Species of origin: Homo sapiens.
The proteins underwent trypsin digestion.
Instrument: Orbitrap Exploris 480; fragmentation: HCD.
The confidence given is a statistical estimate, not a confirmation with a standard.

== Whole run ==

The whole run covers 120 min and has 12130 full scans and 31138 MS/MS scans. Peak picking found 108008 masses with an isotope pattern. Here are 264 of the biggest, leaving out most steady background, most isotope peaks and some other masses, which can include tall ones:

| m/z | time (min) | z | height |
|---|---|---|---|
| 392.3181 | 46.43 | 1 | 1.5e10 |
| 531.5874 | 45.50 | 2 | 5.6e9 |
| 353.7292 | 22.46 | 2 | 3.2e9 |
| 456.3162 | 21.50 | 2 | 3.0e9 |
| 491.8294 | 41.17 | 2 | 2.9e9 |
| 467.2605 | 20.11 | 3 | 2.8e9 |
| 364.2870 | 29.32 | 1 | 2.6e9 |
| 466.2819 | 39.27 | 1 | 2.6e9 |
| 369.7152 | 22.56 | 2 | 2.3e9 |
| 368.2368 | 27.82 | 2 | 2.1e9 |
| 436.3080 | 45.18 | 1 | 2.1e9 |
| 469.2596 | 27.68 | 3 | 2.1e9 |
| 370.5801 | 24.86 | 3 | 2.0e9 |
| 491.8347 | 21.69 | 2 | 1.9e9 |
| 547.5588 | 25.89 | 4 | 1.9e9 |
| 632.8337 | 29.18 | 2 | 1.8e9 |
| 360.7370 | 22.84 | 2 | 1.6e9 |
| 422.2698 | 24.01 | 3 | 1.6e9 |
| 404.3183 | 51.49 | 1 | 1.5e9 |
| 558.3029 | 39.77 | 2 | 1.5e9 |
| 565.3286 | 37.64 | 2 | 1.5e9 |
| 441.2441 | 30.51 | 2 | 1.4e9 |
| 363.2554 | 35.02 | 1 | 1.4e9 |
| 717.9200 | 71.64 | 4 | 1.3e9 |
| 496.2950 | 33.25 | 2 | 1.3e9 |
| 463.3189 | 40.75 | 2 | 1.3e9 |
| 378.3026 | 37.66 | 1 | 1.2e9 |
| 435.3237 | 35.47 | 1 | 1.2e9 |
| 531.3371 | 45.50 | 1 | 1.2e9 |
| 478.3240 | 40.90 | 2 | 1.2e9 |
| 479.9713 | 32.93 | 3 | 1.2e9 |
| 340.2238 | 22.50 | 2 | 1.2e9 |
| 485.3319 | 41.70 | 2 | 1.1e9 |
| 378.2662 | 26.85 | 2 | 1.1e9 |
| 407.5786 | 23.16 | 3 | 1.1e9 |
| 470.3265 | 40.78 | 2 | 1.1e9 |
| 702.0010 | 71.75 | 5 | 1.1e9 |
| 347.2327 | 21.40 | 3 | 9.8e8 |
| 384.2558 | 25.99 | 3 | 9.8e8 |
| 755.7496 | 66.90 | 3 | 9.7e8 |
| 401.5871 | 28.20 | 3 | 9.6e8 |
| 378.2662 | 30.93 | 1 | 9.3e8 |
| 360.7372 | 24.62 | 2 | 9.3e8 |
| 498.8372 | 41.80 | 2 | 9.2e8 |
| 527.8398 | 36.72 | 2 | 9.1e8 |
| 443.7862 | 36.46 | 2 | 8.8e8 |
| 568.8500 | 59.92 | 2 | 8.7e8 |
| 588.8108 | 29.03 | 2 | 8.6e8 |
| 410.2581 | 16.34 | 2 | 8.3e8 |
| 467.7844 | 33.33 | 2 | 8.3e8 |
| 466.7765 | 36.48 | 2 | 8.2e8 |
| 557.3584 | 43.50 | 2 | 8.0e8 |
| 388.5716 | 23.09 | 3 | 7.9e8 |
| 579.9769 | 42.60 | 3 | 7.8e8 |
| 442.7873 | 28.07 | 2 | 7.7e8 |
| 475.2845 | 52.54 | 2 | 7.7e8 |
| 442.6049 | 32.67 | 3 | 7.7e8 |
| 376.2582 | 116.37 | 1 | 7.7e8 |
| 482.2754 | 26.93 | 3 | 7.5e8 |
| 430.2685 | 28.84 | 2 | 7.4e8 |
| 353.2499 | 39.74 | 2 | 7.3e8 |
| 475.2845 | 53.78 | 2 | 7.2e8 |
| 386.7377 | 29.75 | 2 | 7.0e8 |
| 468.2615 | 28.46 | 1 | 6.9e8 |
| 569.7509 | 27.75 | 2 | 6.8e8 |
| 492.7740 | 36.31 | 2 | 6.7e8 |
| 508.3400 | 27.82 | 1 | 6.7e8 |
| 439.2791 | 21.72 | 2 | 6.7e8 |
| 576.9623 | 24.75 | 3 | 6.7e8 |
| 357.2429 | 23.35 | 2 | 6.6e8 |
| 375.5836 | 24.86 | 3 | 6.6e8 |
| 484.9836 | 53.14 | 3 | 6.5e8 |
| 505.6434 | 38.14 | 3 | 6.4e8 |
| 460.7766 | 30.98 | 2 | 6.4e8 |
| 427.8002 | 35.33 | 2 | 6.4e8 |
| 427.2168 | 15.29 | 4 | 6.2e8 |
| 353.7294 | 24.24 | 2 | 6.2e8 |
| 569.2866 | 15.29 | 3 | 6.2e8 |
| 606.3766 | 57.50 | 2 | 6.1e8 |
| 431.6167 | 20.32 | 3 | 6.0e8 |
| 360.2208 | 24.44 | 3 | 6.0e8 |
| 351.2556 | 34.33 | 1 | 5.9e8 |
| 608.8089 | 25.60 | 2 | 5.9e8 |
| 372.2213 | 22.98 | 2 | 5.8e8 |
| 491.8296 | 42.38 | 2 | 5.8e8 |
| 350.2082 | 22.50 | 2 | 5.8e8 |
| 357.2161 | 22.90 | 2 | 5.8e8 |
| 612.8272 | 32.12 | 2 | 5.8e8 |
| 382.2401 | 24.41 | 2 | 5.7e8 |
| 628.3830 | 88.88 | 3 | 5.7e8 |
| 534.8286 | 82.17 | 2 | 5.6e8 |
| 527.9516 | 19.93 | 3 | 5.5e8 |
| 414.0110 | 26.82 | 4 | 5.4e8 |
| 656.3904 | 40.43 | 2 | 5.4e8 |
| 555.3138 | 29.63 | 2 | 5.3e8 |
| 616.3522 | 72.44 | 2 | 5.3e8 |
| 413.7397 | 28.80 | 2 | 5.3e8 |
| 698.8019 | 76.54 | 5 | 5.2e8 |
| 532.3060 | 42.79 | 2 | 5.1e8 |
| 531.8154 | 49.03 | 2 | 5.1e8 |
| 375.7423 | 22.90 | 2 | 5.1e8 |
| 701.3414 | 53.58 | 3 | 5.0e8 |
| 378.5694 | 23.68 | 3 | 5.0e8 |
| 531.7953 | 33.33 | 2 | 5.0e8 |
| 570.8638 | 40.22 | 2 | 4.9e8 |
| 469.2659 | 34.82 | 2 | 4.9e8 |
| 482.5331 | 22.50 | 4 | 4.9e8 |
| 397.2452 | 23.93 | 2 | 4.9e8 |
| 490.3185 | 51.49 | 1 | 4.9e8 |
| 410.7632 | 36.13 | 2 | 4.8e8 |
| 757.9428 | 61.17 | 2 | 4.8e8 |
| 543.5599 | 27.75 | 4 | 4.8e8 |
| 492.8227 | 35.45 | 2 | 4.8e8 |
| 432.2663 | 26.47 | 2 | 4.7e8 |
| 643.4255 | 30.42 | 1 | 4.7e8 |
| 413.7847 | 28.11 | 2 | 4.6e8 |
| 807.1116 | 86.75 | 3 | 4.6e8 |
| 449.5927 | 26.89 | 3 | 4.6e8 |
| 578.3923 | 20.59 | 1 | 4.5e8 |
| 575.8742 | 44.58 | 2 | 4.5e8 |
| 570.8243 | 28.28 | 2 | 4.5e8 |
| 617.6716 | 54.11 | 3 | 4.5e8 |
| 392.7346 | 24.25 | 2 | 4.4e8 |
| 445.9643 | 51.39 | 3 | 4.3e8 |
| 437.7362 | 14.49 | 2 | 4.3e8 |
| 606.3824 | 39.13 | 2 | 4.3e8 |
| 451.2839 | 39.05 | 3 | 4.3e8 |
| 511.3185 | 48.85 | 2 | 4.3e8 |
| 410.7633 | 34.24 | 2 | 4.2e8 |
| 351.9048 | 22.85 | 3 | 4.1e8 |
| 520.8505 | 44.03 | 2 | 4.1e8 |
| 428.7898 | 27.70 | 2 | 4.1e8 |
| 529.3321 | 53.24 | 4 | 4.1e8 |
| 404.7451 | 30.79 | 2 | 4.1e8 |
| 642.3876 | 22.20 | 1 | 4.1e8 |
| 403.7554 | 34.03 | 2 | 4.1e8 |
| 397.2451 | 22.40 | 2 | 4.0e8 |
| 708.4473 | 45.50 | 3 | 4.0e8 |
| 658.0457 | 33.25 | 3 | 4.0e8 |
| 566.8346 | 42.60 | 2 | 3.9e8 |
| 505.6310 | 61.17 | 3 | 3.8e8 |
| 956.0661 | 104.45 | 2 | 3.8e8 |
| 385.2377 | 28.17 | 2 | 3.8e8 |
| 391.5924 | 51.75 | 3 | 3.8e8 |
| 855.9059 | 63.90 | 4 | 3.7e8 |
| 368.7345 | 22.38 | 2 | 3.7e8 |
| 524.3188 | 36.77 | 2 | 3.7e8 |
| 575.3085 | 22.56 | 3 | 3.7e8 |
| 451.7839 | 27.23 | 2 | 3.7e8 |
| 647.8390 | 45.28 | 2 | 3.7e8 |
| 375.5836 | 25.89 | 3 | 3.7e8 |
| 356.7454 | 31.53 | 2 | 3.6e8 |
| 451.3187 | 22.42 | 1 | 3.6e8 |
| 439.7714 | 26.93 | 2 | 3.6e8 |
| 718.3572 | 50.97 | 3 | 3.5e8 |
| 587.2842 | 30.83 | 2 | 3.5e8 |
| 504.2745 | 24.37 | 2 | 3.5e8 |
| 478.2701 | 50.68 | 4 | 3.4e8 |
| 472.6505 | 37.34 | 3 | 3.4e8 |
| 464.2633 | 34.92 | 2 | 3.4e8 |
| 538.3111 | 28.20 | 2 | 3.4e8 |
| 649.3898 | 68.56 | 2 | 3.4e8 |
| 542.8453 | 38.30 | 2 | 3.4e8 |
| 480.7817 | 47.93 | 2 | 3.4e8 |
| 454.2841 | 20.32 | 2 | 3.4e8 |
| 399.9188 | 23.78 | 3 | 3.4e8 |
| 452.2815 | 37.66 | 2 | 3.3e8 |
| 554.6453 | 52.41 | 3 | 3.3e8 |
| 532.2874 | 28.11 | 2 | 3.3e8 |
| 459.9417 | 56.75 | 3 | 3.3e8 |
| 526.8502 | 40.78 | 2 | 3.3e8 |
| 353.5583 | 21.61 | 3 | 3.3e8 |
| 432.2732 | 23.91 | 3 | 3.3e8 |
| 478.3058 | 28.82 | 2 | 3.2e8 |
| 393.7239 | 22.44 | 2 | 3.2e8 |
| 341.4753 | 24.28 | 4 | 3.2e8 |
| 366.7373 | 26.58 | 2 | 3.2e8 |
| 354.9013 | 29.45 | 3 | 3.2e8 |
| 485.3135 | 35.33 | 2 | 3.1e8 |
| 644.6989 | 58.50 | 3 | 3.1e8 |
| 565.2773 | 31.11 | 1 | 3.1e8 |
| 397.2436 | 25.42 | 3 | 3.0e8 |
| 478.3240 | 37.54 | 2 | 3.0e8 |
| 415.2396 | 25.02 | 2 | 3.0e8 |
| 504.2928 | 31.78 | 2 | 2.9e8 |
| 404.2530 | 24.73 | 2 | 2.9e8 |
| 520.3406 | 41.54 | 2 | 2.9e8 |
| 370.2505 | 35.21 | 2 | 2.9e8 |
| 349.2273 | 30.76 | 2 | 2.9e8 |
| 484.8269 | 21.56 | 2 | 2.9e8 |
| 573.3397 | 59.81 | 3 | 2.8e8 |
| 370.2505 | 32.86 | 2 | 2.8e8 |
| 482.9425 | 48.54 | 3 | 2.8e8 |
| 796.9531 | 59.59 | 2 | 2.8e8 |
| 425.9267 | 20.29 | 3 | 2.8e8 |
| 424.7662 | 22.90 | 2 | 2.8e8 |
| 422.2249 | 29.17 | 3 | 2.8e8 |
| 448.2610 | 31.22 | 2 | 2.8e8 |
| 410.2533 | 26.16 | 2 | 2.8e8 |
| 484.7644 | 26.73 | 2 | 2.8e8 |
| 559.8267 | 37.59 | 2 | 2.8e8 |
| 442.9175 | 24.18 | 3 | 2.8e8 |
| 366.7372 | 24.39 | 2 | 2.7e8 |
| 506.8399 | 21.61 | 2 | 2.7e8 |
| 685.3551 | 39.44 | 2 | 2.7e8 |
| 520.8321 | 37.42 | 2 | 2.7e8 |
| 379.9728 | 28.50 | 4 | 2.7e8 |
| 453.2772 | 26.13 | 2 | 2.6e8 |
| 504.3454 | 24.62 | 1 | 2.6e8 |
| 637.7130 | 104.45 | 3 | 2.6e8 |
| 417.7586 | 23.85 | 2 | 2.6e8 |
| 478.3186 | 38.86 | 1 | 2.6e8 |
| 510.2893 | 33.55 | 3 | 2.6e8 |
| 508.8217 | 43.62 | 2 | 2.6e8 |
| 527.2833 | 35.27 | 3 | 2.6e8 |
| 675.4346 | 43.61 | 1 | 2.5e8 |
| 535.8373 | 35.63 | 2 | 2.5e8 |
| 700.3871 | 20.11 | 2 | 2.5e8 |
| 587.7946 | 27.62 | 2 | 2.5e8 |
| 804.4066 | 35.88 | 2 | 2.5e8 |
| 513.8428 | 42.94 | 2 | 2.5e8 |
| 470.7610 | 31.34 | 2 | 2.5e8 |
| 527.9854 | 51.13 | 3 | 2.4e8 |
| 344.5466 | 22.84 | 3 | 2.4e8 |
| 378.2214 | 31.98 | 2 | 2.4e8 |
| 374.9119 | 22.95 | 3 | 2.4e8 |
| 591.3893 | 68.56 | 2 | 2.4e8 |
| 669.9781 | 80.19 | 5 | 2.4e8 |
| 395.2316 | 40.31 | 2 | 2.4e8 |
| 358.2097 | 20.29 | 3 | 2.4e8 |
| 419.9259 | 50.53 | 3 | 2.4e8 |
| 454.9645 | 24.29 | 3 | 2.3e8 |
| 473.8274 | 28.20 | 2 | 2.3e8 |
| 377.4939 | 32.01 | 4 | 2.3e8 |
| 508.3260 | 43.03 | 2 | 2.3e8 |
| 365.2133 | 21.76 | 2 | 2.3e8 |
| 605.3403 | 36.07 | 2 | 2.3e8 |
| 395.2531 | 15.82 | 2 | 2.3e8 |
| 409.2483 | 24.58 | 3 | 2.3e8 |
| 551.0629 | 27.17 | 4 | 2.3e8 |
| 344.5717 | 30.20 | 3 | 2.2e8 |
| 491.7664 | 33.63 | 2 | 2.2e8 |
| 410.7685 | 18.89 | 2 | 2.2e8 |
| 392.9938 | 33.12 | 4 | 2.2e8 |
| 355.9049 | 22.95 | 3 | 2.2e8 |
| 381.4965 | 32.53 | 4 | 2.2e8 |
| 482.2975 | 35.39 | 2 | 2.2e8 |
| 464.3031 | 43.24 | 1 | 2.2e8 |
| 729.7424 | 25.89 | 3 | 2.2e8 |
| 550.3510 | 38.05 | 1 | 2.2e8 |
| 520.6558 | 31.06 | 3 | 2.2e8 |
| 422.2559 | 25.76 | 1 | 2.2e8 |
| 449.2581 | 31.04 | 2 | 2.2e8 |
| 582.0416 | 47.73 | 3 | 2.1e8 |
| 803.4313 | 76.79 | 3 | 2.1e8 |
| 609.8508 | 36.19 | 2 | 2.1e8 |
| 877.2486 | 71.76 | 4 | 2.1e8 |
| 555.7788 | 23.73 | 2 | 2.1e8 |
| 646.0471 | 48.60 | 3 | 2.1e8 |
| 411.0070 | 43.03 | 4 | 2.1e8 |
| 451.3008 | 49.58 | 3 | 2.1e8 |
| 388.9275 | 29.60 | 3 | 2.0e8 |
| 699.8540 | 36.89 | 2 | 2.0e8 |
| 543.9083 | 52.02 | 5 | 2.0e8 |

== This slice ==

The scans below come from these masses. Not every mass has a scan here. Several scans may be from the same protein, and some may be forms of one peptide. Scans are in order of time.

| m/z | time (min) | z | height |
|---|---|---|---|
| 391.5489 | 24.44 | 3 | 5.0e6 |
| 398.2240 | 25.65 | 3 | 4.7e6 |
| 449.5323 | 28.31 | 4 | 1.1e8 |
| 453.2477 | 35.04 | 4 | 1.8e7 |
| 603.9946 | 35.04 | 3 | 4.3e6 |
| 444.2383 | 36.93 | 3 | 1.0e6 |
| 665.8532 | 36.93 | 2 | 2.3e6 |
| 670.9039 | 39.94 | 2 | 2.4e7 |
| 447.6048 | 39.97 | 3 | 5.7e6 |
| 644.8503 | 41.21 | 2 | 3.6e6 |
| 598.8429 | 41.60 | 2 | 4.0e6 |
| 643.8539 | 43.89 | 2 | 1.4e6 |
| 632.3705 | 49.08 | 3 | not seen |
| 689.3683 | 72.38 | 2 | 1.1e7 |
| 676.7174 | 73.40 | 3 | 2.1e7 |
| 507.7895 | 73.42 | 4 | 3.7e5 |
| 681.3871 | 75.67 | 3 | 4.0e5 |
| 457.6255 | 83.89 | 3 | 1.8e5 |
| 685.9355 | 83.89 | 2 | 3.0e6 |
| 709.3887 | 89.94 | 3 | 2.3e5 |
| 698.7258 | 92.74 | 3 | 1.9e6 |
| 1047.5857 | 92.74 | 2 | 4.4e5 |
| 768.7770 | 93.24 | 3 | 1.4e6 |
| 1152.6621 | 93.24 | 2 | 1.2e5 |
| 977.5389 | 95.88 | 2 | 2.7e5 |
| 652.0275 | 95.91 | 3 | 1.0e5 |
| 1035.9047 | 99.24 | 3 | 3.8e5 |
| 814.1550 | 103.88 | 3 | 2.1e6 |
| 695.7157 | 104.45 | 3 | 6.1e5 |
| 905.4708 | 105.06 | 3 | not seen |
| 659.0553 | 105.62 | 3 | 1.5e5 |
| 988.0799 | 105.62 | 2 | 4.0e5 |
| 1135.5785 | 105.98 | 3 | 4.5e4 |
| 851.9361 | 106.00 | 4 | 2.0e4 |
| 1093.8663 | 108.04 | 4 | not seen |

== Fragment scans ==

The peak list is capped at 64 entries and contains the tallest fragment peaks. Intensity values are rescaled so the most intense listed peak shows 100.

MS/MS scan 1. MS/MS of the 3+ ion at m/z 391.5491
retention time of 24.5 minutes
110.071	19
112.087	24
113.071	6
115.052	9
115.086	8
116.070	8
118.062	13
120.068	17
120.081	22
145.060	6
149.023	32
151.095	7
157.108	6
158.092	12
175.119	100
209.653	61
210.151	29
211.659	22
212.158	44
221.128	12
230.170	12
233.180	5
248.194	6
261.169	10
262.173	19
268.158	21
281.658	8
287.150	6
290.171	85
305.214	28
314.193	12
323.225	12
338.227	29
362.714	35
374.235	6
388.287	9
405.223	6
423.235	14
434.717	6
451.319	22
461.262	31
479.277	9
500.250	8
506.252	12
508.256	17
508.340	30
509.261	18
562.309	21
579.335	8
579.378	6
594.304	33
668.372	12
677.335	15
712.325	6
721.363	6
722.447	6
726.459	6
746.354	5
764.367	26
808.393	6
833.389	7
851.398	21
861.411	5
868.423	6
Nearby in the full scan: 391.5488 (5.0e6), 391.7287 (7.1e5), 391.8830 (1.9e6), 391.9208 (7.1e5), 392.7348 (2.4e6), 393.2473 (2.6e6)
Match: [+304.2071]-SSDTFRR (confidence 85%); something unlisted (confidence 15%)
Source protein: Myoferlin (MYOF, Q9NZM1)
Peak labels: imm(R-17) 112.087, imm(F) 120.081, y1-18 157.108, y1-17 158.092, y1 175.119, y4-17^2+ 281.658, y4^2+ 290.171, whole tag 305.214, y2-17 314.193, int(TFR) 405.223, b2-18 461.262, b2 479.277, y4-17 562.309, y4 579.335, b3 594.304, b4-18 677.335, y6-17 764.367

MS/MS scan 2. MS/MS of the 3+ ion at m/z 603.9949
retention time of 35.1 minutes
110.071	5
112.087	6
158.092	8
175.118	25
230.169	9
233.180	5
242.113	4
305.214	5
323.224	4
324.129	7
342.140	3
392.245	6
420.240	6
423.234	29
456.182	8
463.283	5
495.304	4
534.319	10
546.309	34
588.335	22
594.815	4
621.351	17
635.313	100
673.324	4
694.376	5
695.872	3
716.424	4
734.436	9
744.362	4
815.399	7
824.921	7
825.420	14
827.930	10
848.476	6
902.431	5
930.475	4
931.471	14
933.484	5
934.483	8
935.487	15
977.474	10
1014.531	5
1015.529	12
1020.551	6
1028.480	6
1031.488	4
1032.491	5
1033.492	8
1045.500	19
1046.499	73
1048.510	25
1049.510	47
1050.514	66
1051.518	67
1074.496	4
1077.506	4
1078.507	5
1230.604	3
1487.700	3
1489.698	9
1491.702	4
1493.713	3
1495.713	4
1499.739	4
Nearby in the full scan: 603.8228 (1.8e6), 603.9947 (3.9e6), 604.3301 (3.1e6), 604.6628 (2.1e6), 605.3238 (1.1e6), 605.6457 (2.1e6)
Match: [+304.2071]-DK[+304.2071]HADPDFTR (confidence 98%)
Source protein: Inter-alpha-trypsin inhibitor heavy chain H2 (ITIH2, P19823)
Peak labels: imm(H) 110.071, imm(R-17) 112.087, y1-17 158.092, y1 175.118, whole tag 305.214, int(HAD) 324.129, a1 392.245, b1 420.240, y3 423.234, b3^2+ 495.304, b5^2+ 588.335, y5 635.313, b7^2+ 694.376, y9^2+ 695.872

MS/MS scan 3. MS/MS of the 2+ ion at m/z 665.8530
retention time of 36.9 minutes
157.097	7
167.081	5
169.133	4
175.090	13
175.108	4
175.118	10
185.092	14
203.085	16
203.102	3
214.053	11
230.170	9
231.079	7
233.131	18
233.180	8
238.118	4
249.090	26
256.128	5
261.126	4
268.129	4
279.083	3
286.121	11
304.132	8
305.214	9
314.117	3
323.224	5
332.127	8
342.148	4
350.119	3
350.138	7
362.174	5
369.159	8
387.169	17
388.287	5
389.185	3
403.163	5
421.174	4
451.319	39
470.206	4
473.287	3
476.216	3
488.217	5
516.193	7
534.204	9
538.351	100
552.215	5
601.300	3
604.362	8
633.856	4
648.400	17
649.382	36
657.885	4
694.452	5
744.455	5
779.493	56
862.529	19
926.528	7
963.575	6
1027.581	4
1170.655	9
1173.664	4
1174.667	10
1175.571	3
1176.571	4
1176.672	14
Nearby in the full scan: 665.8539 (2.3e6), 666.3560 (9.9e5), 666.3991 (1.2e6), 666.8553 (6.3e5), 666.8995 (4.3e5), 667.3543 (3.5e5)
Match: MATTM[+15.9949]IQSK[+304.2071] (confidence 99%)
Source protein: Inter-alpha-trypsin inhibitor heavy chain H2 (ITIH2, P19823)
Peak labels: a2 175.090, int(TT-28) 175.108, int(TT-18) 185.092, b2 203.085, int(TT) 203.102, int(TM[+15.9949]-18) 231.079, int(M[+15.9949]I-28) 233.131, int(TM[+15.9949]) 249.090, int(M[+15.9949]I) 261.126, b3-18 286.121, b3 304.132, whole tag 305.214, int(TTM[+15.9949]-18) 332.127, int(TTM[+15.9949]) 350.138, int(TM[+15.9949]I) 362.174, b4-18 387.169, int(M[+15.9949]IQ) 389.185, int(ATTM[+15.9949]) 421.174, y1 451.319, int(M[+15.9949]IQS) 476.216, b5-64 488.217, b5-18 534.204, y2 538.351, b5 552.215, b6-64 601.300, p-64^2+ 633.856, y3-18 648.400, y3-17 649.382, y4 779.493, y5-64 862.529, y5 926.528, y6-64 963.575, y6 1027.581

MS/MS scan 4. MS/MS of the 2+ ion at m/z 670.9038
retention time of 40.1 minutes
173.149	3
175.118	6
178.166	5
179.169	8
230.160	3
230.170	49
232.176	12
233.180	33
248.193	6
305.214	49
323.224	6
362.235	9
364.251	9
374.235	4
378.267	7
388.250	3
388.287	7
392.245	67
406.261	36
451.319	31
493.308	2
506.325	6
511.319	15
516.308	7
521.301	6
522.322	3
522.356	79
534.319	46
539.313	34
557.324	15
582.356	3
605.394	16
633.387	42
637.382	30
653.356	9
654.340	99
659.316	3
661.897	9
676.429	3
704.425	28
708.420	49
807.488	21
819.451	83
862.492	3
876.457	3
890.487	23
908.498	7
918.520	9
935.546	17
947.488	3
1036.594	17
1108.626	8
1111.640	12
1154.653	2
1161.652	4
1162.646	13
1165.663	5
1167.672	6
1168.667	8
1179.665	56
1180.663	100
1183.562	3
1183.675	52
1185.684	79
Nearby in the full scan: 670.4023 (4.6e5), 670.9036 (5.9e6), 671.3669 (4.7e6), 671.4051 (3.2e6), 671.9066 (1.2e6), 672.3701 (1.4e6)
Match: [+304.2071]-TQVADAK[+304.2071] (confidence 99%)
Source protein: Inter-alpha-trypsin inhibitor heavy chain H2 (ITIH2, P19823)
Peak labels: whole tag 305.214, a1 378.267, b1 406.261, y1 451.319, a2 506.325, b2-18 516.308, y2 522.356, b2 534.319, a3 605.394, b3 633.387, y3 637.382, p-18^2+ 661.897, a4 676.429, b4 704.425, y4 708.420, y5 807.488, b5 819.451, a6 862.492, b6 890.487, y6-17 918.520, y6 935.546

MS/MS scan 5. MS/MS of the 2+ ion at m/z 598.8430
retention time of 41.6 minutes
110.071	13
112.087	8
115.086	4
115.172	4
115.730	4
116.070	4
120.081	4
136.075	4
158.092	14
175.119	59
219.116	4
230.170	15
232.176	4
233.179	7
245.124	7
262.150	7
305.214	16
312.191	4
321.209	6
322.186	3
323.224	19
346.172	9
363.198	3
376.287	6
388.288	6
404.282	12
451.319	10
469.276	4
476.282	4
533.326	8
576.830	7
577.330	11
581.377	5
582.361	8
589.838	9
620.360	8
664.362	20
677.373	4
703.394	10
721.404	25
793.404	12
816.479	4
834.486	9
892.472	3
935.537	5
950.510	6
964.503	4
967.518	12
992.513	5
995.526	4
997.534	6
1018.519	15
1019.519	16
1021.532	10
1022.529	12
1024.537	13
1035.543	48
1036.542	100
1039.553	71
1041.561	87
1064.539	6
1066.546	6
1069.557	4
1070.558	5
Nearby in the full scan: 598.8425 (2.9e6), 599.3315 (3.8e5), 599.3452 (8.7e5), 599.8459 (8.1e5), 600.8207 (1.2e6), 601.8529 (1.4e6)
Match: [+304.2071]-VQ[+0.9840]STITSR (confidence 99%)
Source protein: Inter-alpha-trypsin inhibitor heavy chain H2 (ITIH2, P19823)
Peak labels: imm(R-17) 112.087, y1-17 158.092, y1 175.119, y2-17 245.124, y2 262.150, whole tag 305.214, y3-17 346.172, y3 363.198, a1 376.287, b1 404.282, y4 476.282, b2 533.326, y5 577.330, p-18^2+ 589.838, b3 620.360, y6 664.362, b4-18 703.394, b4 721.404, y7 793.404, b5-18 816.479, b5 834.486, b6 935.537

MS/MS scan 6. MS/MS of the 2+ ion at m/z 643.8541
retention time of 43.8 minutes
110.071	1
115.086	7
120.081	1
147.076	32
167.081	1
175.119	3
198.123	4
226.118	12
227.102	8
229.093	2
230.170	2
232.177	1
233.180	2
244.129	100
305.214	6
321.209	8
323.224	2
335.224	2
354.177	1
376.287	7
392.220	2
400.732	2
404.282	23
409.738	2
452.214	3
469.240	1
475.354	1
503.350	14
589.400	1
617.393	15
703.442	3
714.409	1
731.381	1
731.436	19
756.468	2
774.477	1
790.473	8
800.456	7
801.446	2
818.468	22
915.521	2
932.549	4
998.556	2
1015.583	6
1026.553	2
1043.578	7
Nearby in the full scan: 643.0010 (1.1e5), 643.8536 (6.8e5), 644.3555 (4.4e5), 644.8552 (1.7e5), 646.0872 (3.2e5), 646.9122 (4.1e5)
Match: [+304.2071]-VVNNSPQPQ (confidence 99%)
Source protein: Inter-alpha-trypsin inhibitor heavy chain H2 (ITIH2, P19823)
Peak labels: y1 147.076, y2-18 226.118, y2-17 227.102, int(NN) 229.093, y2 244.129, whole tag 305.214, y3-18 354.177, a1 376.287, b1 404.282, y4-17 452.214, y4 469.240, a2 475.354, b2 503.350, a3 589.400, b3 617.393, a4 703.442, b4-17 714.409, b4 731.436, a5 790.473, b5-18 800.456, b5-17 801.446, b5 818.468, b6 915.521, a7 1015.583, b7-17 1026.553, b7 1043.578

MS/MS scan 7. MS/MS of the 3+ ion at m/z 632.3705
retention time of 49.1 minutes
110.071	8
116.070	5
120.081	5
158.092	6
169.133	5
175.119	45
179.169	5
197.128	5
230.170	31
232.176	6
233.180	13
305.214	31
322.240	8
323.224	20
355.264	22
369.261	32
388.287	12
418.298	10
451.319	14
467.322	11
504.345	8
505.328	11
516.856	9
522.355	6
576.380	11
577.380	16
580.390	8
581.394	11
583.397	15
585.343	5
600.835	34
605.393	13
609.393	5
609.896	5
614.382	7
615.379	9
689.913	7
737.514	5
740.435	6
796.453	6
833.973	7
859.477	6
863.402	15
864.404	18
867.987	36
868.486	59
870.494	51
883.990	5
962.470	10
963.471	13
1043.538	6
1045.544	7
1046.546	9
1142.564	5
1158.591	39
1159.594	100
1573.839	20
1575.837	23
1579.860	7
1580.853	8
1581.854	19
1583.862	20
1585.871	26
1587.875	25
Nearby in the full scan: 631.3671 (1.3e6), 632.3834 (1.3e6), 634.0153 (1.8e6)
Match: [+304.2071]-K[+304.2071]PVVGQC[+57.0215]TIER (confidence 99%)
Source protein: Myoferlin (MYOF, Q9NZM1)
Peak labels: y1-17 158.092, y1 175.119, whole tag 305.214, b1^2+ 369.261, b3^2+ 467.322, b4^2+ 516.856, b6^2+ 609.393, b6^2+ M+1 609.896, b1 737.514, y7 863.402, y8 962.470, y10 1158.591

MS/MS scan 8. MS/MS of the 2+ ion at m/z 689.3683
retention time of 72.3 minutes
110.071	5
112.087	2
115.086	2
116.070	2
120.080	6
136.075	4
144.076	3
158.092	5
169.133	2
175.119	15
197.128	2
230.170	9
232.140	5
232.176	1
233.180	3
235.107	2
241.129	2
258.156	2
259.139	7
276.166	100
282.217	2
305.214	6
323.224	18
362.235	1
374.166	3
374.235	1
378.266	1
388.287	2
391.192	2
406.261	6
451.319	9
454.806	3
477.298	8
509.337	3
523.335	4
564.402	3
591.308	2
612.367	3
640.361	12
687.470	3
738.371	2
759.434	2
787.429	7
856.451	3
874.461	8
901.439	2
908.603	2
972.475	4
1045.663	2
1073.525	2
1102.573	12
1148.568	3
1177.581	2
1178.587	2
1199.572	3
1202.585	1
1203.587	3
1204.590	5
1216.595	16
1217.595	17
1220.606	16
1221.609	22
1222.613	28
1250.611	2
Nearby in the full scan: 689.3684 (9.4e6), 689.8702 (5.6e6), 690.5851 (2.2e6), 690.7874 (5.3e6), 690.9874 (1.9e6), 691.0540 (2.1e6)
Match: [+304.2071]-TAYFSLDTR (confidence 99%)
Source protein: Cadherin-1 (CDH1, P12830)
Peak labels: imm(R-17) 112.087, imm(F) 120.080, imm(Y) 136.075, y1-17 158.092, y1 175.119, int(AY) 235.107, y2-18 258.156, y2-17 259.139, y2 276.166, whole tag 305.214, y3-17 374.166, a1 378.266, y3 391.192, b1 406.261, b2 477.298, y5 591.308, a3 612.367, b3 640.361, y6 738.371, a4 759.434, b4 787.429, b5-18 856.451, b5 874.461, y7 901.439, y8 972.475, b7 1102.573

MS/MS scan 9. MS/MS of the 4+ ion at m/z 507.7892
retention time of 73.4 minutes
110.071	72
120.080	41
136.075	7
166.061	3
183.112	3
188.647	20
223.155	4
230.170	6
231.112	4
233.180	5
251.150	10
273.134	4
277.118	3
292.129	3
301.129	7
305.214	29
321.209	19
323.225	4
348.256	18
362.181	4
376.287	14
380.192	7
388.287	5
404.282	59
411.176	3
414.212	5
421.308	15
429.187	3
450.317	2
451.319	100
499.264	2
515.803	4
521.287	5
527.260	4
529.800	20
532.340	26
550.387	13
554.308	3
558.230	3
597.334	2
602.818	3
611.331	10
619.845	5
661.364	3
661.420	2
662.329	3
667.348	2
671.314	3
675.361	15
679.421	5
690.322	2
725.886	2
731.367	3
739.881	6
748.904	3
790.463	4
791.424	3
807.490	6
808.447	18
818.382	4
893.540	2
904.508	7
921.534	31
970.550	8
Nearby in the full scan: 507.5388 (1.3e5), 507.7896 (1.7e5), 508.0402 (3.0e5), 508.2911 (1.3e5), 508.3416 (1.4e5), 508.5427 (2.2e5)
Match: [+304.2071]-VQFELHYQEVK[+304.2071] (confidence 99%)
Source protein: Inter-alpha-trypsin inhibitor heavy chain H2 (ITIH2, P19823)
Peak labels: imm(H) 110.071, imm(F) 120.080, imm(Y) 136.075, int(LH-28) 223.155, int(LH) 251.150, int(HY-28) 273.134, int(FE) 277.118, int(YQ) 292.129, int(HY) 301.129, whole tag 305.214, int(ELH-18) 362.181, a1 376.287, int(ELH) 380.192, b1 404.282, int(LHY) 414.212, int(HYQ) 429.187, y1 451.319, b6-17^2+ 521.287, int(FELH) 527.260, b6^2+ 529.800, b2 532.340, y2 550.387, y6^2+ 554.308, int(HYQE) 558.230, b7-17^2+ 602.818, b7^2+ 611.331, y3-18 661.420, b8^2+ 675.361, b9-17^2+ 731.367, b9^2+ 739.881, y9^2+ 748.904, y4-17 790.463, b4-17 791.424, y4 807.490, b4 808.447, a5 893.540, b5-17 904.508, b5 921.534, y5 970.550

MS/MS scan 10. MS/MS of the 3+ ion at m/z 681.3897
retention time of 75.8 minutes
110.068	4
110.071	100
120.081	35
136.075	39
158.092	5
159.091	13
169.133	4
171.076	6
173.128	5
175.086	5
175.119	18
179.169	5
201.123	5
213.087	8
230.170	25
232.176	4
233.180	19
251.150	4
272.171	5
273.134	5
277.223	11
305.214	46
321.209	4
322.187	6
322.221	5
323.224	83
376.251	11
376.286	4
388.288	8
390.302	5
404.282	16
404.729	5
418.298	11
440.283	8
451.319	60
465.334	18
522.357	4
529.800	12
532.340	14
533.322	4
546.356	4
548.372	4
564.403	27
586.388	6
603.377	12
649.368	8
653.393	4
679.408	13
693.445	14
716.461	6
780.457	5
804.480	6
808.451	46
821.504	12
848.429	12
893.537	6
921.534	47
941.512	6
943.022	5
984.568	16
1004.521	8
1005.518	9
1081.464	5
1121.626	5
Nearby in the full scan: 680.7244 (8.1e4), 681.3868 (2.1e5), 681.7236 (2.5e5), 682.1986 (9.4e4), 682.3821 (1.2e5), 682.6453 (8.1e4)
Match: not identified

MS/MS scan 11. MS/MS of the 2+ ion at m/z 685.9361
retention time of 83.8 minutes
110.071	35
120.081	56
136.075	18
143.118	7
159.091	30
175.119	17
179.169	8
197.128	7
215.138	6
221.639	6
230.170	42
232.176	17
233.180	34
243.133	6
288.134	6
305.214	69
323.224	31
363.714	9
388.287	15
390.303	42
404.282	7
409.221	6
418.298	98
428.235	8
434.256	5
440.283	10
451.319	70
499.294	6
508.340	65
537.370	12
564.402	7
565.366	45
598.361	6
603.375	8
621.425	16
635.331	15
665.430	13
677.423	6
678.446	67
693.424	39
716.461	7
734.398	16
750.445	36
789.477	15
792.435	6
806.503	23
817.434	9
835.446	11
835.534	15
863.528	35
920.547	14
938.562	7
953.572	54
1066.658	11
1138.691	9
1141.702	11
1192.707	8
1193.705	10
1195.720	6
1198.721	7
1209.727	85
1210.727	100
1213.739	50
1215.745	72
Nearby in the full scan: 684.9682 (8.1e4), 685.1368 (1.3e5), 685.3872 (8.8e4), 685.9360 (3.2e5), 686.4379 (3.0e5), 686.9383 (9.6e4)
Match: [+304.2071]-LFQGLGK[+304.2071] (confidence 99%)
Source protein: Insulin-like growth factor-binding protein complex acid labile subunit (IGFALS, P35858)
Peak labels: imm(F) 120.081, whole tag 305.214, a1 390.303, b1 418.298, y1 451.319, y2 508.340, a2 537.370, b2 565.366, y3 621.425, a3 665.430, p-17^2+ 677.423, y4 678.446, b3 693.424, b4 750.445, y5-17 789.477, y5 806.503, a5 835.534, b5 863.528, b6 920.547, y6 953.572

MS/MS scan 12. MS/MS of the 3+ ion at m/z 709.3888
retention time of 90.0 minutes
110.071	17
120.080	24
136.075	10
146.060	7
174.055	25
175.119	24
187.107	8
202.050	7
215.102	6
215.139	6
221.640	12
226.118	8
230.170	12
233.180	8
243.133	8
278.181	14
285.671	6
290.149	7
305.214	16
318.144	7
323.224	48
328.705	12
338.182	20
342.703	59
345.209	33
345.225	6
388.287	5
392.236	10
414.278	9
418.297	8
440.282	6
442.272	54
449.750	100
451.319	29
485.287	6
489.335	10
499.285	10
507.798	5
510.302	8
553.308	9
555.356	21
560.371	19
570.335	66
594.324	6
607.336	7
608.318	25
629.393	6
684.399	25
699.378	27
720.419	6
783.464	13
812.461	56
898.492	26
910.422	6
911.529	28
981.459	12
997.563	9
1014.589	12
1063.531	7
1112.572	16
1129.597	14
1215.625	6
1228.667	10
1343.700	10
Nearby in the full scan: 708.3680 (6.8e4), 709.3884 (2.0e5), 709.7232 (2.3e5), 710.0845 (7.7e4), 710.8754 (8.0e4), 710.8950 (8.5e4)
Match: [+304.2071]-HLEVDVW[+31.9898]VIEPQGLR (confidence 90%)
Source protein: Inter-alpha-trypsin inhibitor heavy chain H2 (ITIH2, P19823)
Peak labels: imm(H) 110.071, y1 175.119, int(VD-28) 187.107, int(VD) 215.102, int(LE-28) 215.139, b1^2+ 221.640, int(PQ) 226.118, int(LE) 243.133, b2^2+ 278.181, y5^2+ 285.671, int(VW[+31.9898]-28) 290.149, whole tag 305.214, int(VW[+31.9898]) 318.144, b3^2+ 342.703, y3 345.225, b4^2+ 392.236, a1 414.278, b1 442.272, b5^2+ 449.750, b6^2+ 499.285, y5-17 553.308, b2 555.356, y5 570.335, b7^2+ 608.318, b3 684.399, y6 699.378, b4 783.464, y7 812.461, b5 898.492, y8 911.529, b6 997.563, y9-17 1112.572, y9 1129.597, b7 1215.625, y10 1228.667, y11 1343.700

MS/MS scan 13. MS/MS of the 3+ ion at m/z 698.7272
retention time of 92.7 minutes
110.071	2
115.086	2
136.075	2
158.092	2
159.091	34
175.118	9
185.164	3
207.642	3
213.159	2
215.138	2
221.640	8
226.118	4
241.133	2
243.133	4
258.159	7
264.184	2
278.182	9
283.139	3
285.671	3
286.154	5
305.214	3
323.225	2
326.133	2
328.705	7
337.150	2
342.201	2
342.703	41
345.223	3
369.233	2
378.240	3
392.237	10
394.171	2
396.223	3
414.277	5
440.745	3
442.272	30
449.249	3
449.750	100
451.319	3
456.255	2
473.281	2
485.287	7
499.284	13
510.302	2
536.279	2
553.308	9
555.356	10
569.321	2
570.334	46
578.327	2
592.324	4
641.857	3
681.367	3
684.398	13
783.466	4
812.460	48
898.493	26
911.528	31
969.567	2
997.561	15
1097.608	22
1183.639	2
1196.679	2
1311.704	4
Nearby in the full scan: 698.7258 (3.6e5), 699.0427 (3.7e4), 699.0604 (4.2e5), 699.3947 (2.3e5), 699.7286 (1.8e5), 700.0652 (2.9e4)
Relative to scan 12, this peptide measures about 31.98 Da lighter. The peaks in common include that scan's b6, b6^2+, y1, y3, y5, y5^2+, y7 and y8. Moved by the same mass, divided by the ion's charge: that scan's b7 to 1183.639, b7^2+ to 592.324, y9 to 1097.608, y10 to 1196.679, y11 to 1311.704.
Match: [+304.2071]-HLEVDVWVIEPQGLR (confidence 99%)
Source protein: Inter-alpha-trypsin inhibitor heavy chain H2 (ITIH2, P19823)
Peak labels: imm(H) 110.071, y1-17 158.092, imm(W) 159.091, y1 175.118, int(VI-28) 185.164, int(VI) 213.159, int(LE-28) 215.138, b1^2+ 221.640, int(PQ) 226.118, int(LE) 243.133, int(VW-28) 258.159, b2^2+ 278.182, int(PQG) 283.139, y5^2+ 285.671, int(VW) 286.154, whole tag 305.214, int(LEV) 342.201, b3^2+ 342.703, y3 345.223, b4^2+ 392.237, int(PQGL) 396.223, a1 414.277, b5-18^2+ 440.745, b1 442.272, b5^2+ 449.750, y4-17 456.255, y4 473.281, b6^2+ 499.284, y5-17 553.308, b2 555.356, y5 570.334, b7^2+ 592.324, b8^2+ 641.857, y6-18 681.367, b3 684.398, b4 783.466, y7 812.460, b5 898.493, y8 911.528, a6 969.567, b6 997.561, y9 1097.608, b7 1183.639, y10 1196.679, y11 1311.704

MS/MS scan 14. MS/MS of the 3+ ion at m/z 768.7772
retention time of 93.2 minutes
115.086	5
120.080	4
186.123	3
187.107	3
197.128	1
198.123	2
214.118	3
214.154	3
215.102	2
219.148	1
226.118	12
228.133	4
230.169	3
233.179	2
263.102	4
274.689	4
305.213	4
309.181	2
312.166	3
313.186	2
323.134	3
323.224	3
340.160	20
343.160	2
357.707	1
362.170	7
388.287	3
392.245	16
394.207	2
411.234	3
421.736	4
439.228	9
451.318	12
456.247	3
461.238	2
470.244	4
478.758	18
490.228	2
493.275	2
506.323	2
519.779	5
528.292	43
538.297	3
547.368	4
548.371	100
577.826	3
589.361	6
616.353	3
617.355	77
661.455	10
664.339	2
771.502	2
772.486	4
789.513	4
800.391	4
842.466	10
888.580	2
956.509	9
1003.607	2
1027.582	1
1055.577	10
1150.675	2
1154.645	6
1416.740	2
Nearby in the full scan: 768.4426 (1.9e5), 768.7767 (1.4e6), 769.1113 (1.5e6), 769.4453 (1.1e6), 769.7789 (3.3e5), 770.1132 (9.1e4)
Match: [+304.2071]-SPQPQNVVFDVQIPK[+304.2071] (confidence 99%)
Source protein: Inter-alpha-trypsin inhibitor heavy chain H2 (ITIH2, P19823)
Peak labels: imm(F) 120.080, int(NV-28) 186.123, int(DV-28) 187.107, int(PQ-28) 198.123, int(NV) 214.118, int(DV) 215.102, int(PQ) 226.118, int(VQ) 228.133, int(FD) 263.102, y2^2+ 274.689, whole tag 305.213, int(NVV) 313.186, int(PQN) 340.160, int(DVQ) 343.160, int(VFD) 362.170, b1 392.245, int(PQNV) 439.228, y1 451.318, int(DVQI) 456.247, int(VVFD) 461.238, int(FDVQ) 490.228, int(PQNVV) 538.297, y2 548.371, a3 589.361, b3 617.355, y3 661.455, int(PQPQNV) 664.339, y4-18 771.502, y4-17 772.486, y4 789.513, b5 842.466, y5 888.580, b6 956.509, y6 1003.607, a7 1027.582, b7 1055.577, y7 1150.675, b8 1154.645, b10 1416.740

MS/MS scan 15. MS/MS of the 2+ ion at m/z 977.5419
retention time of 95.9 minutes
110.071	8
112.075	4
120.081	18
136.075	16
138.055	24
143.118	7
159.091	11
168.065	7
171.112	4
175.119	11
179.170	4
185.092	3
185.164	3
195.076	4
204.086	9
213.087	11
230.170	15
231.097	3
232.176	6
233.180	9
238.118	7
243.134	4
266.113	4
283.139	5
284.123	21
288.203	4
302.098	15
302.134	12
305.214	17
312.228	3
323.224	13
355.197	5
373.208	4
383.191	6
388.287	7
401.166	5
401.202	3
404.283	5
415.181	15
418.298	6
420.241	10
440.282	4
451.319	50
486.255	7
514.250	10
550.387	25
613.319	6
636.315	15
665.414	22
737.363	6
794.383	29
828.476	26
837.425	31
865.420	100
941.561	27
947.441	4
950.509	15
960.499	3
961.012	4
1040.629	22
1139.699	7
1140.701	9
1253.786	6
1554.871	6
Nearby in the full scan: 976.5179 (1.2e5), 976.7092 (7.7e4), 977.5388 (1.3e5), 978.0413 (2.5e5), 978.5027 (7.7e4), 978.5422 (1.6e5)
Match: ETAVDGELVVLYDVK[+304.2071] (confidence 90%)
Source protein: Inter-alpha-trypsin inhibitor heavy chain H2 (ITIH2, P19823)
Peak labels: imm(Y) 136.075, b2-18 213.087, b2 231.097, b3-18 284.123, int(DGE) 302.098, b3 302.134, whole tag 305.214, int(LVV) 312.228, a4 373.208, b4-18 383.191, int(VDGE) 401.166, b4 401.202, int(DGEL) 415.181, y1 451.319, y2 550.387, y3 665.414, y4 828.476, y5 941.561, y6 1040.629, y7 1139.699, y7 M+1 1140.701

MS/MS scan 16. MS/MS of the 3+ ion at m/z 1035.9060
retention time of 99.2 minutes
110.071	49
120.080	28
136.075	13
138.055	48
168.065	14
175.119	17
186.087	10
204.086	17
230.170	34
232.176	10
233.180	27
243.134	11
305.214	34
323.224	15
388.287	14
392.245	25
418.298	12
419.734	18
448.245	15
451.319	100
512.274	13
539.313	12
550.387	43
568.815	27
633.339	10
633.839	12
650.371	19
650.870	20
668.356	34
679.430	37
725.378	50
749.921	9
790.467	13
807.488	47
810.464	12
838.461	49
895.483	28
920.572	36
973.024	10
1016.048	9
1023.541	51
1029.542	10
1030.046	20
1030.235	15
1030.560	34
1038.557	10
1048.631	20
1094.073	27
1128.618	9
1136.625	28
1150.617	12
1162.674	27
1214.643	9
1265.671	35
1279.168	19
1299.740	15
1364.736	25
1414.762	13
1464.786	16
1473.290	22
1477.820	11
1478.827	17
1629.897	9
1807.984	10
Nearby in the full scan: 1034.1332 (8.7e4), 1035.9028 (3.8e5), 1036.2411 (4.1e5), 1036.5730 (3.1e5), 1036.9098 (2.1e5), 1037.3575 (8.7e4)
Match: [+304.2071]-SFEGLGQLEVLTLDHNQLQEVK[+304.2071] (confidence 99%)
Source protein: Insulin-like growth factor-binding protein complex acid labile subunit (IGFALS, P35858)
Peak labels: imm(H) 110.071, imm(F) 120.080, int(GQ) 186.087, int(LE) 243.134, whole tag 305.214, b1 392.245, y1 451.319, b2 539.313, y2 550.387, y8^2+ 650.371, y8^2+ M+1 650.870, b3 668.356, y3 679.430, b4 725.378, y4-17 790.467, y4 807.488, a5 810.464, b5 838.461, b6 895.483, y5 920.572, b7 1023.541, b16^2+ 1029.542, b16^2+ M+1 1030.046, p-17^3+ 1030.235, p-17^3+ M+1 1030.560, y6 1048.631, b8 1136.625, y7 1162.674, b9 1265.671, y8 1299.740, b10 1364.736, y9 1414.762, b11 1477.820, b11 M+1 1478.827

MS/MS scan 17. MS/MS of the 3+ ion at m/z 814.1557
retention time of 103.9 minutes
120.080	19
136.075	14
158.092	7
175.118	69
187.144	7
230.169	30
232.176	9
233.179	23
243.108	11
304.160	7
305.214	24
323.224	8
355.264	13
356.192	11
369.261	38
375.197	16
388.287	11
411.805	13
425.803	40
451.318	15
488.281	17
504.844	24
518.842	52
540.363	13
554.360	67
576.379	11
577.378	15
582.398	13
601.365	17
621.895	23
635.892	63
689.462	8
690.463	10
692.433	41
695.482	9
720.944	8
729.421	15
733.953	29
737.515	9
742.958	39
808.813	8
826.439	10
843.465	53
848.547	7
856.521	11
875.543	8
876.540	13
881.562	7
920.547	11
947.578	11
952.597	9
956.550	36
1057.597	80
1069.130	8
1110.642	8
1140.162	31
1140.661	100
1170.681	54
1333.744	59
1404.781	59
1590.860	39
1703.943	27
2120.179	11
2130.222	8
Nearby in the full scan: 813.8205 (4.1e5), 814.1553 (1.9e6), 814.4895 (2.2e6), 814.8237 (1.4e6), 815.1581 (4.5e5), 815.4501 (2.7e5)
Match: [+304.2071]-K[+304.2071]LWAYLTINQLLAER (confidence 99%)
Source protein: Inter-alpha-trypsin inhibitor heavy chain H2 (ITIH2, P19823)
Peak labels: imm(Y) 136.075, y1-17 158.092, y1 175.118, int(NQ) 243.108, y2 304.160, whole tag 305.214, int(INQ) 356.192, b1^2+ 369.261, y3 375.197, b2^2+ 425.803, y4 488.281, b3^2+ 518.842, b4^2+ 554.360, y5 601.365, b5^2+ 635.892, b6^2+ 692.433, y6 729.421, b7-18^2+ 733.953, b1 737.515, b7^2+ 742.958, y7-17 826.439, y7 843.465, b9^2+ 856.521, b10^2+ 920.547, y8 956.550, y9 1057.597, y10 1170.681, y11 1333.744, y12 1404.781, y13 1590.860, y14 1703.943

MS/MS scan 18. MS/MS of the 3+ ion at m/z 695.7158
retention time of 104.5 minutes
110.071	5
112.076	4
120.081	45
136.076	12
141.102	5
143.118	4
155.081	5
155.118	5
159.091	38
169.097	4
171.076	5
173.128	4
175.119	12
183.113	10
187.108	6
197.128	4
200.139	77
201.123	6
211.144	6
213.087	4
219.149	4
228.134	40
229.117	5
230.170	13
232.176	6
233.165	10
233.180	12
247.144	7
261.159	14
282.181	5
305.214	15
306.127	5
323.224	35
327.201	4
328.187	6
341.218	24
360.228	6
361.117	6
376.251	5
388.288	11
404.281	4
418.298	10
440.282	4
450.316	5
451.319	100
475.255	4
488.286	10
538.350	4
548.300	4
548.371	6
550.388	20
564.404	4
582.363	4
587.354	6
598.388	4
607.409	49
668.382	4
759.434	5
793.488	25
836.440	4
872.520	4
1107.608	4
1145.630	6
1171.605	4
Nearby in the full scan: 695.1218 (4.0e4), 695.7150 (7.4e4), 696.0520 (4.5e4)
Match: NILFVIDVSGSM[+15.9949]WGVK[+304.2071] (confidence 99%)
Source protein: Inter-alpha-trypsin inhibitor heavy chain H2 (ITIH2, P19823)
Peak labels: imm(F) 120.081, imm(W) 159.091, int(VS-18) 169.097, int(VS) 187.108, a2 200.139, int(ID-28) 201.123, int(FV-28) 219.149, b2 228.134, int(ID) 229.117, int(LF-28) 233.165, int(FV) 247.144, int(LF) 261.159, whole tag 305.214, int(VID) 328.187, b3 341.218, int(LFV) 360.228, y1 451.319, int(FVID) 475.255, b4 488.286, y2 550.388, b5 587.354, y3 607.409, y4 793.488, y8-64 1107.608, y8 1171.605

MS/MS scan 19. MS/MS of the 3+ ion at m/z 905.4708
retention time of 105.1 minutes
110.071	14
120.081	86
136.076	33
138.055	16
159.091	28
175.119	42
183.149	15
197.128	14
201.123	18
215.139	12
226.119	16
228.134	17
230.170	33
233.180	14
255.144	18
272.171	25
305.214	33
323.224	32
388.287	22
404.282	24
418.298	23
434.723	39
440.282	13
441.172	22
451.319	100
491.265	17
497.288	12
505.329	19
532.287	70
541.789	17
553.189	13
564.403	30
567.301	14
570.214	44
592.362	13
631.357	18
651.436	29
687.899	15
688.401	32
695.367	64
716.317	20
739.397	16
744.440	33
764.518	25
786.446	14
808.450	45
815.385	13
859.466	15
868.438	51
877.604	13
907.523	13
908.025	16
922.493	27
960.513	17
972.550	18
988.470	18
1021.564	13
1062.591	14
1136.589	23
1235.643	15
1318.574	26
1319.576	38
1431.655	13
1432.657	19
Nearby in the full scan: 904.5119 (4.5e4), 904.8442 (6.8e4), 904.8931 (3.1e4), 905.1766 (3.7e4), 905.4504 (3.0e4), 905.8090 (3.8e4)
Match: [+304.2071]-FDGALNVDLTEFQTN[+0.9840]LVPYPR (confidence 99%)
Source protein: Tubulin alpha-1B chain (TUBA1B, P68363) (or a close relative)
Peak labels: imm(F) 120.081, imm(Y) 136.076, y1 175.119, y2-17 255.144, y2 272.171, whole tag 305.214, y4 532.287, y5 631.357, b4 695.367, y6 744.440, b5 808.450, y7 859.466, b6 922.493, y8 960.513, b7 1021.564, b8 1136.589, y10 1235.643

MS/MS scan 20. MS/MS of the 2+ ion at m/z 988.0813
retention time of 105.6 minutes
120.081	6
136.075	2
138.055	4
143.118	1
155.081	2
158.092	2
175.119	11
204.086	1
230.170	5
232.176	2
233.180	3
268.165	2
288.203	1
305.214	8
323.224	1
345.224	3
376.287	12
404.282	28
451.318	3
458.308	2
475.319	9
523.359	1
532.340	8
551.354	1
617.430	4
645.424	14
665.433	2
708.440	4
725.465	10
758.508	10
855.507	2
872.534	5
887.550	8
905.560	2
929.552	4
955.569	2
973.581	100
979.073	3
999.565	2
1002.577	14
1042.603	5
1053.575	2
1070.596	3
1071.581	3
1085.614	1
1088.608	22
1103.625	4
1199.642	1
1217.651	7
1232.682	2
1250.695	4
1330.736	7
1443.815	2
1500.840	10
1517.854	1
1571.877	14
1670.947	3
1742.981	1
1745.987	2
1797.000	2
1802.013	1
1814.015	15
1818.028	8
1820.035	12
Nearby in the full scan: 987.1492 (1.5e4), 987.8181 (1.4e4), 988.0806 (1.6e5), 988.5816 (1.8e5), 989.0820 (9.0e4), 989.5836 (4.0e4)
Match: [+304.2071]-VAGLLEDTFPGLLGLR (confidence 99%)
Source protein: Insulin-like growth factor-binding protein complex acid labile subunit (IGFALS, P35858)
Peak labels: imm(F) 120.081, int(PG) 155.081, y1-17 158.092, y1 175.119, int(PGL) 268.165, y2 288.203, whole tag 305.214, y3 345.224, a1 376.287, b1 404.282, y4 458.308, b2 475.319, b3 532.340, int(PGLLGL) 551.354, a4 617.430, b4 645.424, y7-17 708.440, y7 725.465, b5 758.508, y8-17 855.507, y8 872.534, b6 887.550, y9-18 955.569, y9 973.581, p-18^2+ 979.073, b7 1002.577, y10-18 1070.596, y10-17 1071.581, b8-18 1085.614, y10 1088.608, b8 1103.625, y11-18 1199.642, y11 1217.651, b9-18 1232.682, b9 1250.695, y12 1330.736, y13 1443.815, y14 1500.840, b12 1517.854, y15 1571.877

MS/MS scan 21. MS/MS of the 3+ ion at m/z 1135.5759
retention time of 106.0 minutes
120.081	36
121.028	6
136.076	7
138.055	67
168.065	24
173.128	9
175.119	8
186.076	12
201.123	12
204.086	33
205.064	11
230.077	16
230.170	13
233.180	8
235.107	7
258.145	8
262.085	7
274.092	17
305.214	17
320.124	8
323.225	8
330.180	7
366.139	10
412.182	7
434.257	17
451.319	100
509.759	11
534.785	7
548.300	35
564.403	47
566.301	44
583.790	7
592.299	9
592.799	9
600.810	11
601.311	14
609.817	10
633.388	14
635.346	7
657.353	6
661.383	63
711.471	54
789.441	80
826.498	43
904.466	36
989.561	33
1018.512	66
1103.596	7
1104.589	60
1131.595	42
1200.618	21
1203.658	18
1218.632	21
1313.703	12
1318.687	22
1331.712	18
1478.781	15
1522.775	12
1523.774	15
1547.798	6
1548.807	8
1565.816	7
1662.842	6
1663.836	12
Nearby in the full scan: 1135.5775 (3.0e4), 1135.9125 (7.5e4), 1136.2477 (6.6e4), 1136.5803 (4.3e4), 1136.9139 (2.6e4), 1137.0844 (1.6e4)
Match: [+304.2071]-ENIQDNISLFSLGM[+15.9949]GFDVDYDFLK[+304.2071] (confidence 99%)
Source protein: Inter-alpha-trypsin inhibitor heavy chain H2 (ITIH2, P19823)
Peak labels: imm(F) 120.081, imm(Y) 136.076, int(IS-28) 173.128, int(IS) 201.123, int(GM[+15.9949]) 205.064, int(DN) 230.077, int(FS) 235.107, int(SLG) 258.145, int(GM[+15.9949]G) 262.085, whole tag 305.214, int(GFD) 320.124, b1 434.257, y1 451.319, b2 548.300, y2 564.403, a3 633.388, b3 661.383, y3 711.471, b4 789.441, y4 826.498, b5 904.466, y5 989.561, b6 1018.512, a7 1103.596, y6 1104.589, b7 1131.595, b8-18 1200.618, y7 1203.658, b8 1218.632, b9-18 1313.703, y8 1318.687, b9 1331.712, b10 1478.781, y10 1522.775, y10 M+1 1523.774, b11-18 1547.798, b11-18 M+1 1548.807, b11 1565.816, y12-64 1662.842, y12-64 M+1 1663.836

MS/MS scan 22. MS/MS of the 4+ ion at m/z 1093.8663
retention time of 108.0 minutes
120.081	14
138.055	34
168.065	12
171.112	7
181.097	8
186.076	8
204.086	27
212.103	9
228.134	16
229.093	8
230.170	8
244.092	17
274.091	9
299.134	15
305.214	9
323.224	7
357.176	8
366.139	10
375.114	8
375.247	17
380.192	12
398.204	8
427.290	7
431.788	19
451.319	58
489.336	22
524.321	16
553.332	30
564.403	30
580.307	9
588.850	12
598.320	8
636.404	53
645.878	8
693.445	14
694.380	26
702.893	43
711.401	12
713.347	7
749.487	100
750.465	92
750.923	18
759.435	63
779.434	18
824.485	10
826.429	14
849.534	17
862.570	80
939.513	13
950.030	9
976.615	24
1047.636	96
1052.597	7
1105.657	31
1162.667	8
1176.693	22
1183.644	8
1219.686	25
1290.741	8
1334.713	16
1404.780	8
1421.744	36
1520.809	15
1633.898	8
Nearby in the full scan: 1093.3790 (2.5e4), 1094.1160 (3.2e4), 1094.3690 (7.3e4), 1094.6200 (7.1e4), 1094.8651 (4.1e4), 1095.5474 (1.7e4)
Match: [+304.2071]-AIFILNEANNLGLLDPNSVSLIILVSDGDPTVGELK[+304.2071] (confidence 99%)
Source protein: Inter-alpha-trypsin inhibitor heavy chain H2 (ITIH2, P19823)
Peak labels: imm(F) 120.081, int(LG) 171.112, int(PN) 212.103, int(LN) 228.134, int(NN) 229.093, int(NE) 244.092, int(PNS) 299.134, whole tag 305.214, int(LNE) 357.176, int(SDGD) 375.114, int(PNSV) 398.204, int(SLII) 427.290, y1 451.319, b2 489.336, y7^2+ 524.321, y2 564.403, int(PNSVSL) 598.320, b3 636.404, y3 693.445, b4 749.487, y4 750.465, y5 849.534, b5 862.570, b6 976.615, y7 1047.636, b7 1105.657, y8 1162.667, b8 1176.693, y9 1219.686, b9 1290.741, y10 1334.713, b10 1404.780, y11 1421.744, y12 1520.809, y13 1633.898

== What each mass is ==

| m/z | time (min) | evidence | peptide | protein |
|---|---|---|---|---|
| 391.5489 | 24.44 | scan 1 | [+304.2071]-SSDTFRR | MYOF |
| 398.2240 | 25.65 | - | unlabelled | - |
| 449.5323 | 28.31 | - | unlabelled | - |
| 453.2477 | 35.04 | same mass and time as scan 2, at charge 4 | [+304.2071]-DK[+304.2071]HADPDFTR | ITIH2 |
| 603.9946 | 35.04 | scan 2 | [+304.2071]-DK[+304.2071]HADPDFTR | ITIH2 |
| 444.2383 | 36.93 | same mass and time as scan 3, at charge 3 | MATTM[+15.9949]IQSK[+304.2071] | ITIH2 |
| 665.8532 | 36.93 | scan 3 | MATTM[+15.9949]IQSK[+304.2071] | ITIH2 |
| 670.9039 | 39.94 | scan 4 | [+304.2071]-TQVADAK[+304.2071] | ITIH2 |
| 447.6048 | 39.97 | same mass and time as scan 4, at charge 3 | [+304.2071]-TQVADAK[+304.2071] | ITIH2 |
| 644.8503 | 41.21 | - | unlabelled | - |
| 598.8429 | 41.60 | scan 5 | [+304.2071]-VQ[+0.9840]STITSR | ITIH2 |
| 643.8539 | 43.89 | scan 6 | [+304.2071]-VVNNSPQPQ | ITIH2 |
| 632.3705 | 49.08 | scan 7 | [+304.2071]-K[+304.2071]PVVGQC[+57.0215]TIER | MYOF |
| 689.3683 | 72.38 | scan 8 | [+304.2071]-TAYFSLDTR | CDH1 |
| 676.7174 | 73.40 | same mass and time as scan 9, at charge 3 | [+304.2071]-VQFELHYQEVK[+304.2071] | ITIH2 |
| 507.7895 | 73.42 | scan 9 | [+304.2071]-VQFELHYQEVK[+304.2071] | ITIH2 |
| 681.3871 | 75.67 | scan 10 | unlabelled | - |
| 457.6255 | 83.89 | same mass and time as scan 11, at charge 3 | [+304.2071]-LFQGLGK[+304.2071] | IGFALS |
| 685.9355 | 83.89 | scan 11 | [+304.2071]-LFQGLGK[+304.2071] | IGFALS |
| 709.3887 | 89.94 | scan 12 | [+304.2071]-HLEVDVW[+31.9898]VIEPQGLR | ITIH2 |
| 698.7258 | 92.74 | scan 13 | [+304.2071]-HLEVDVWVIEPQGLR | ITIH2 |
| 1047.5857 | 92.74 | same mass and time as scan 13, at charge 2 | [+304.2071]-HLEVDVWVIEPQGLR | ITIH2 |
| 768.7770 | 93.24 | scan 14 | [+304.2071]-SPQPQNVVFDVQIPK[+304.2071] | ITIH2 |
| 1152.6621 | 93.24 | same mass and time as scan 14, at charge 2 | [+304.2071]-SPQPQNVVFDVQIPK[+304.2071] | ITIH2 |
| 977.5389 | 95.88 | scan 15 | ETAVDGELVVLYDVK[+304.2071] | ITIH2 |
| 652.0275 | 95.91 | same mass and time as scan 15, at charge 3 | ETAVDGELVVLYDVK[+304.2071] | ITIH2 |
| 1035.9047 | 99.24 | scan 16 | [+304.2071]-SFEGLGQLEVLTLDHNQLQEVK[+304.2071] | IGFALS |
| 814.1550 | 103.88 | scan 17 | [+304.2071]-K[+304.2071]LWAYLTINQLLAER | ITIH2 |
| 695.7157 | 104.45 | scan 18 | NILFVIDVSGSM[+15.9949]WGVK[+304.2071] | ITIH2 |
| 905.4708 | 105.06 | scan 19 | [+304.2071]-FDGALNVDLTEFQTN[+0.9840]LVPYPR | TUBA1B (or a close relative) |
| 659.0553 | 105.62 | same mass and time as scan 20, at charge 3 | [+304.2071]-VAGLLEDTFPGLLGLR | IGFALS |
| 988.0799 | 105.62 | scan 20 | [+304.2071]-VAGLLEDTFPGLLGLR | IGFALS |
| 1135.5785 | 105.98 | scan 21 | [+304.2071]-ENIQDNISLFSLGM[+15.9949]GFDVDYDFLK[+304.2071] | ITIH2 |
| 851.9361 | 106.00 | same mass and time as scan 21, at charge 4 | [+304.2071]-ENIQDNISLFSLGM[+15.9949]GFDVDYDFLK[+304.2071] | ITIH2 |
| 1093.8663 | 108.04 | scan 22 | [+304.2071]-AIFILNEANNLGLLDPNSVSLIILVSDGDPTVGELK[+304.2071] | ITIH2 |

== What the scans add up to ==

- Scans 1 and 7: 2 peptides of Myoferlin (MYOF, Q9NZM1). These scans cover residues 1067-1073 and 1386-1396 of its 2061 residues.
- Scans 2, 3, 4, 5, 6, 9, 12, 13, 14, 15, 17, 18, 21 and 22: 13 peptides of Inter-alpha-trypsin inhibitor heavy chain H2 (ITIH2, P19823). These scans cover residues 77-112, 177-187, 208-222, 266-280, 310-325, 368-374, 395-430, 440-463 and 572-596 of its 946 residues.
- Scans 11, 16 and 20: 3 peptides of Insulin-like growth factor-binding protein complex acid labile subunit (IGFALS, P35858). These scans cover residues 278-293, 333-354 and 453-459 of its 605 residues.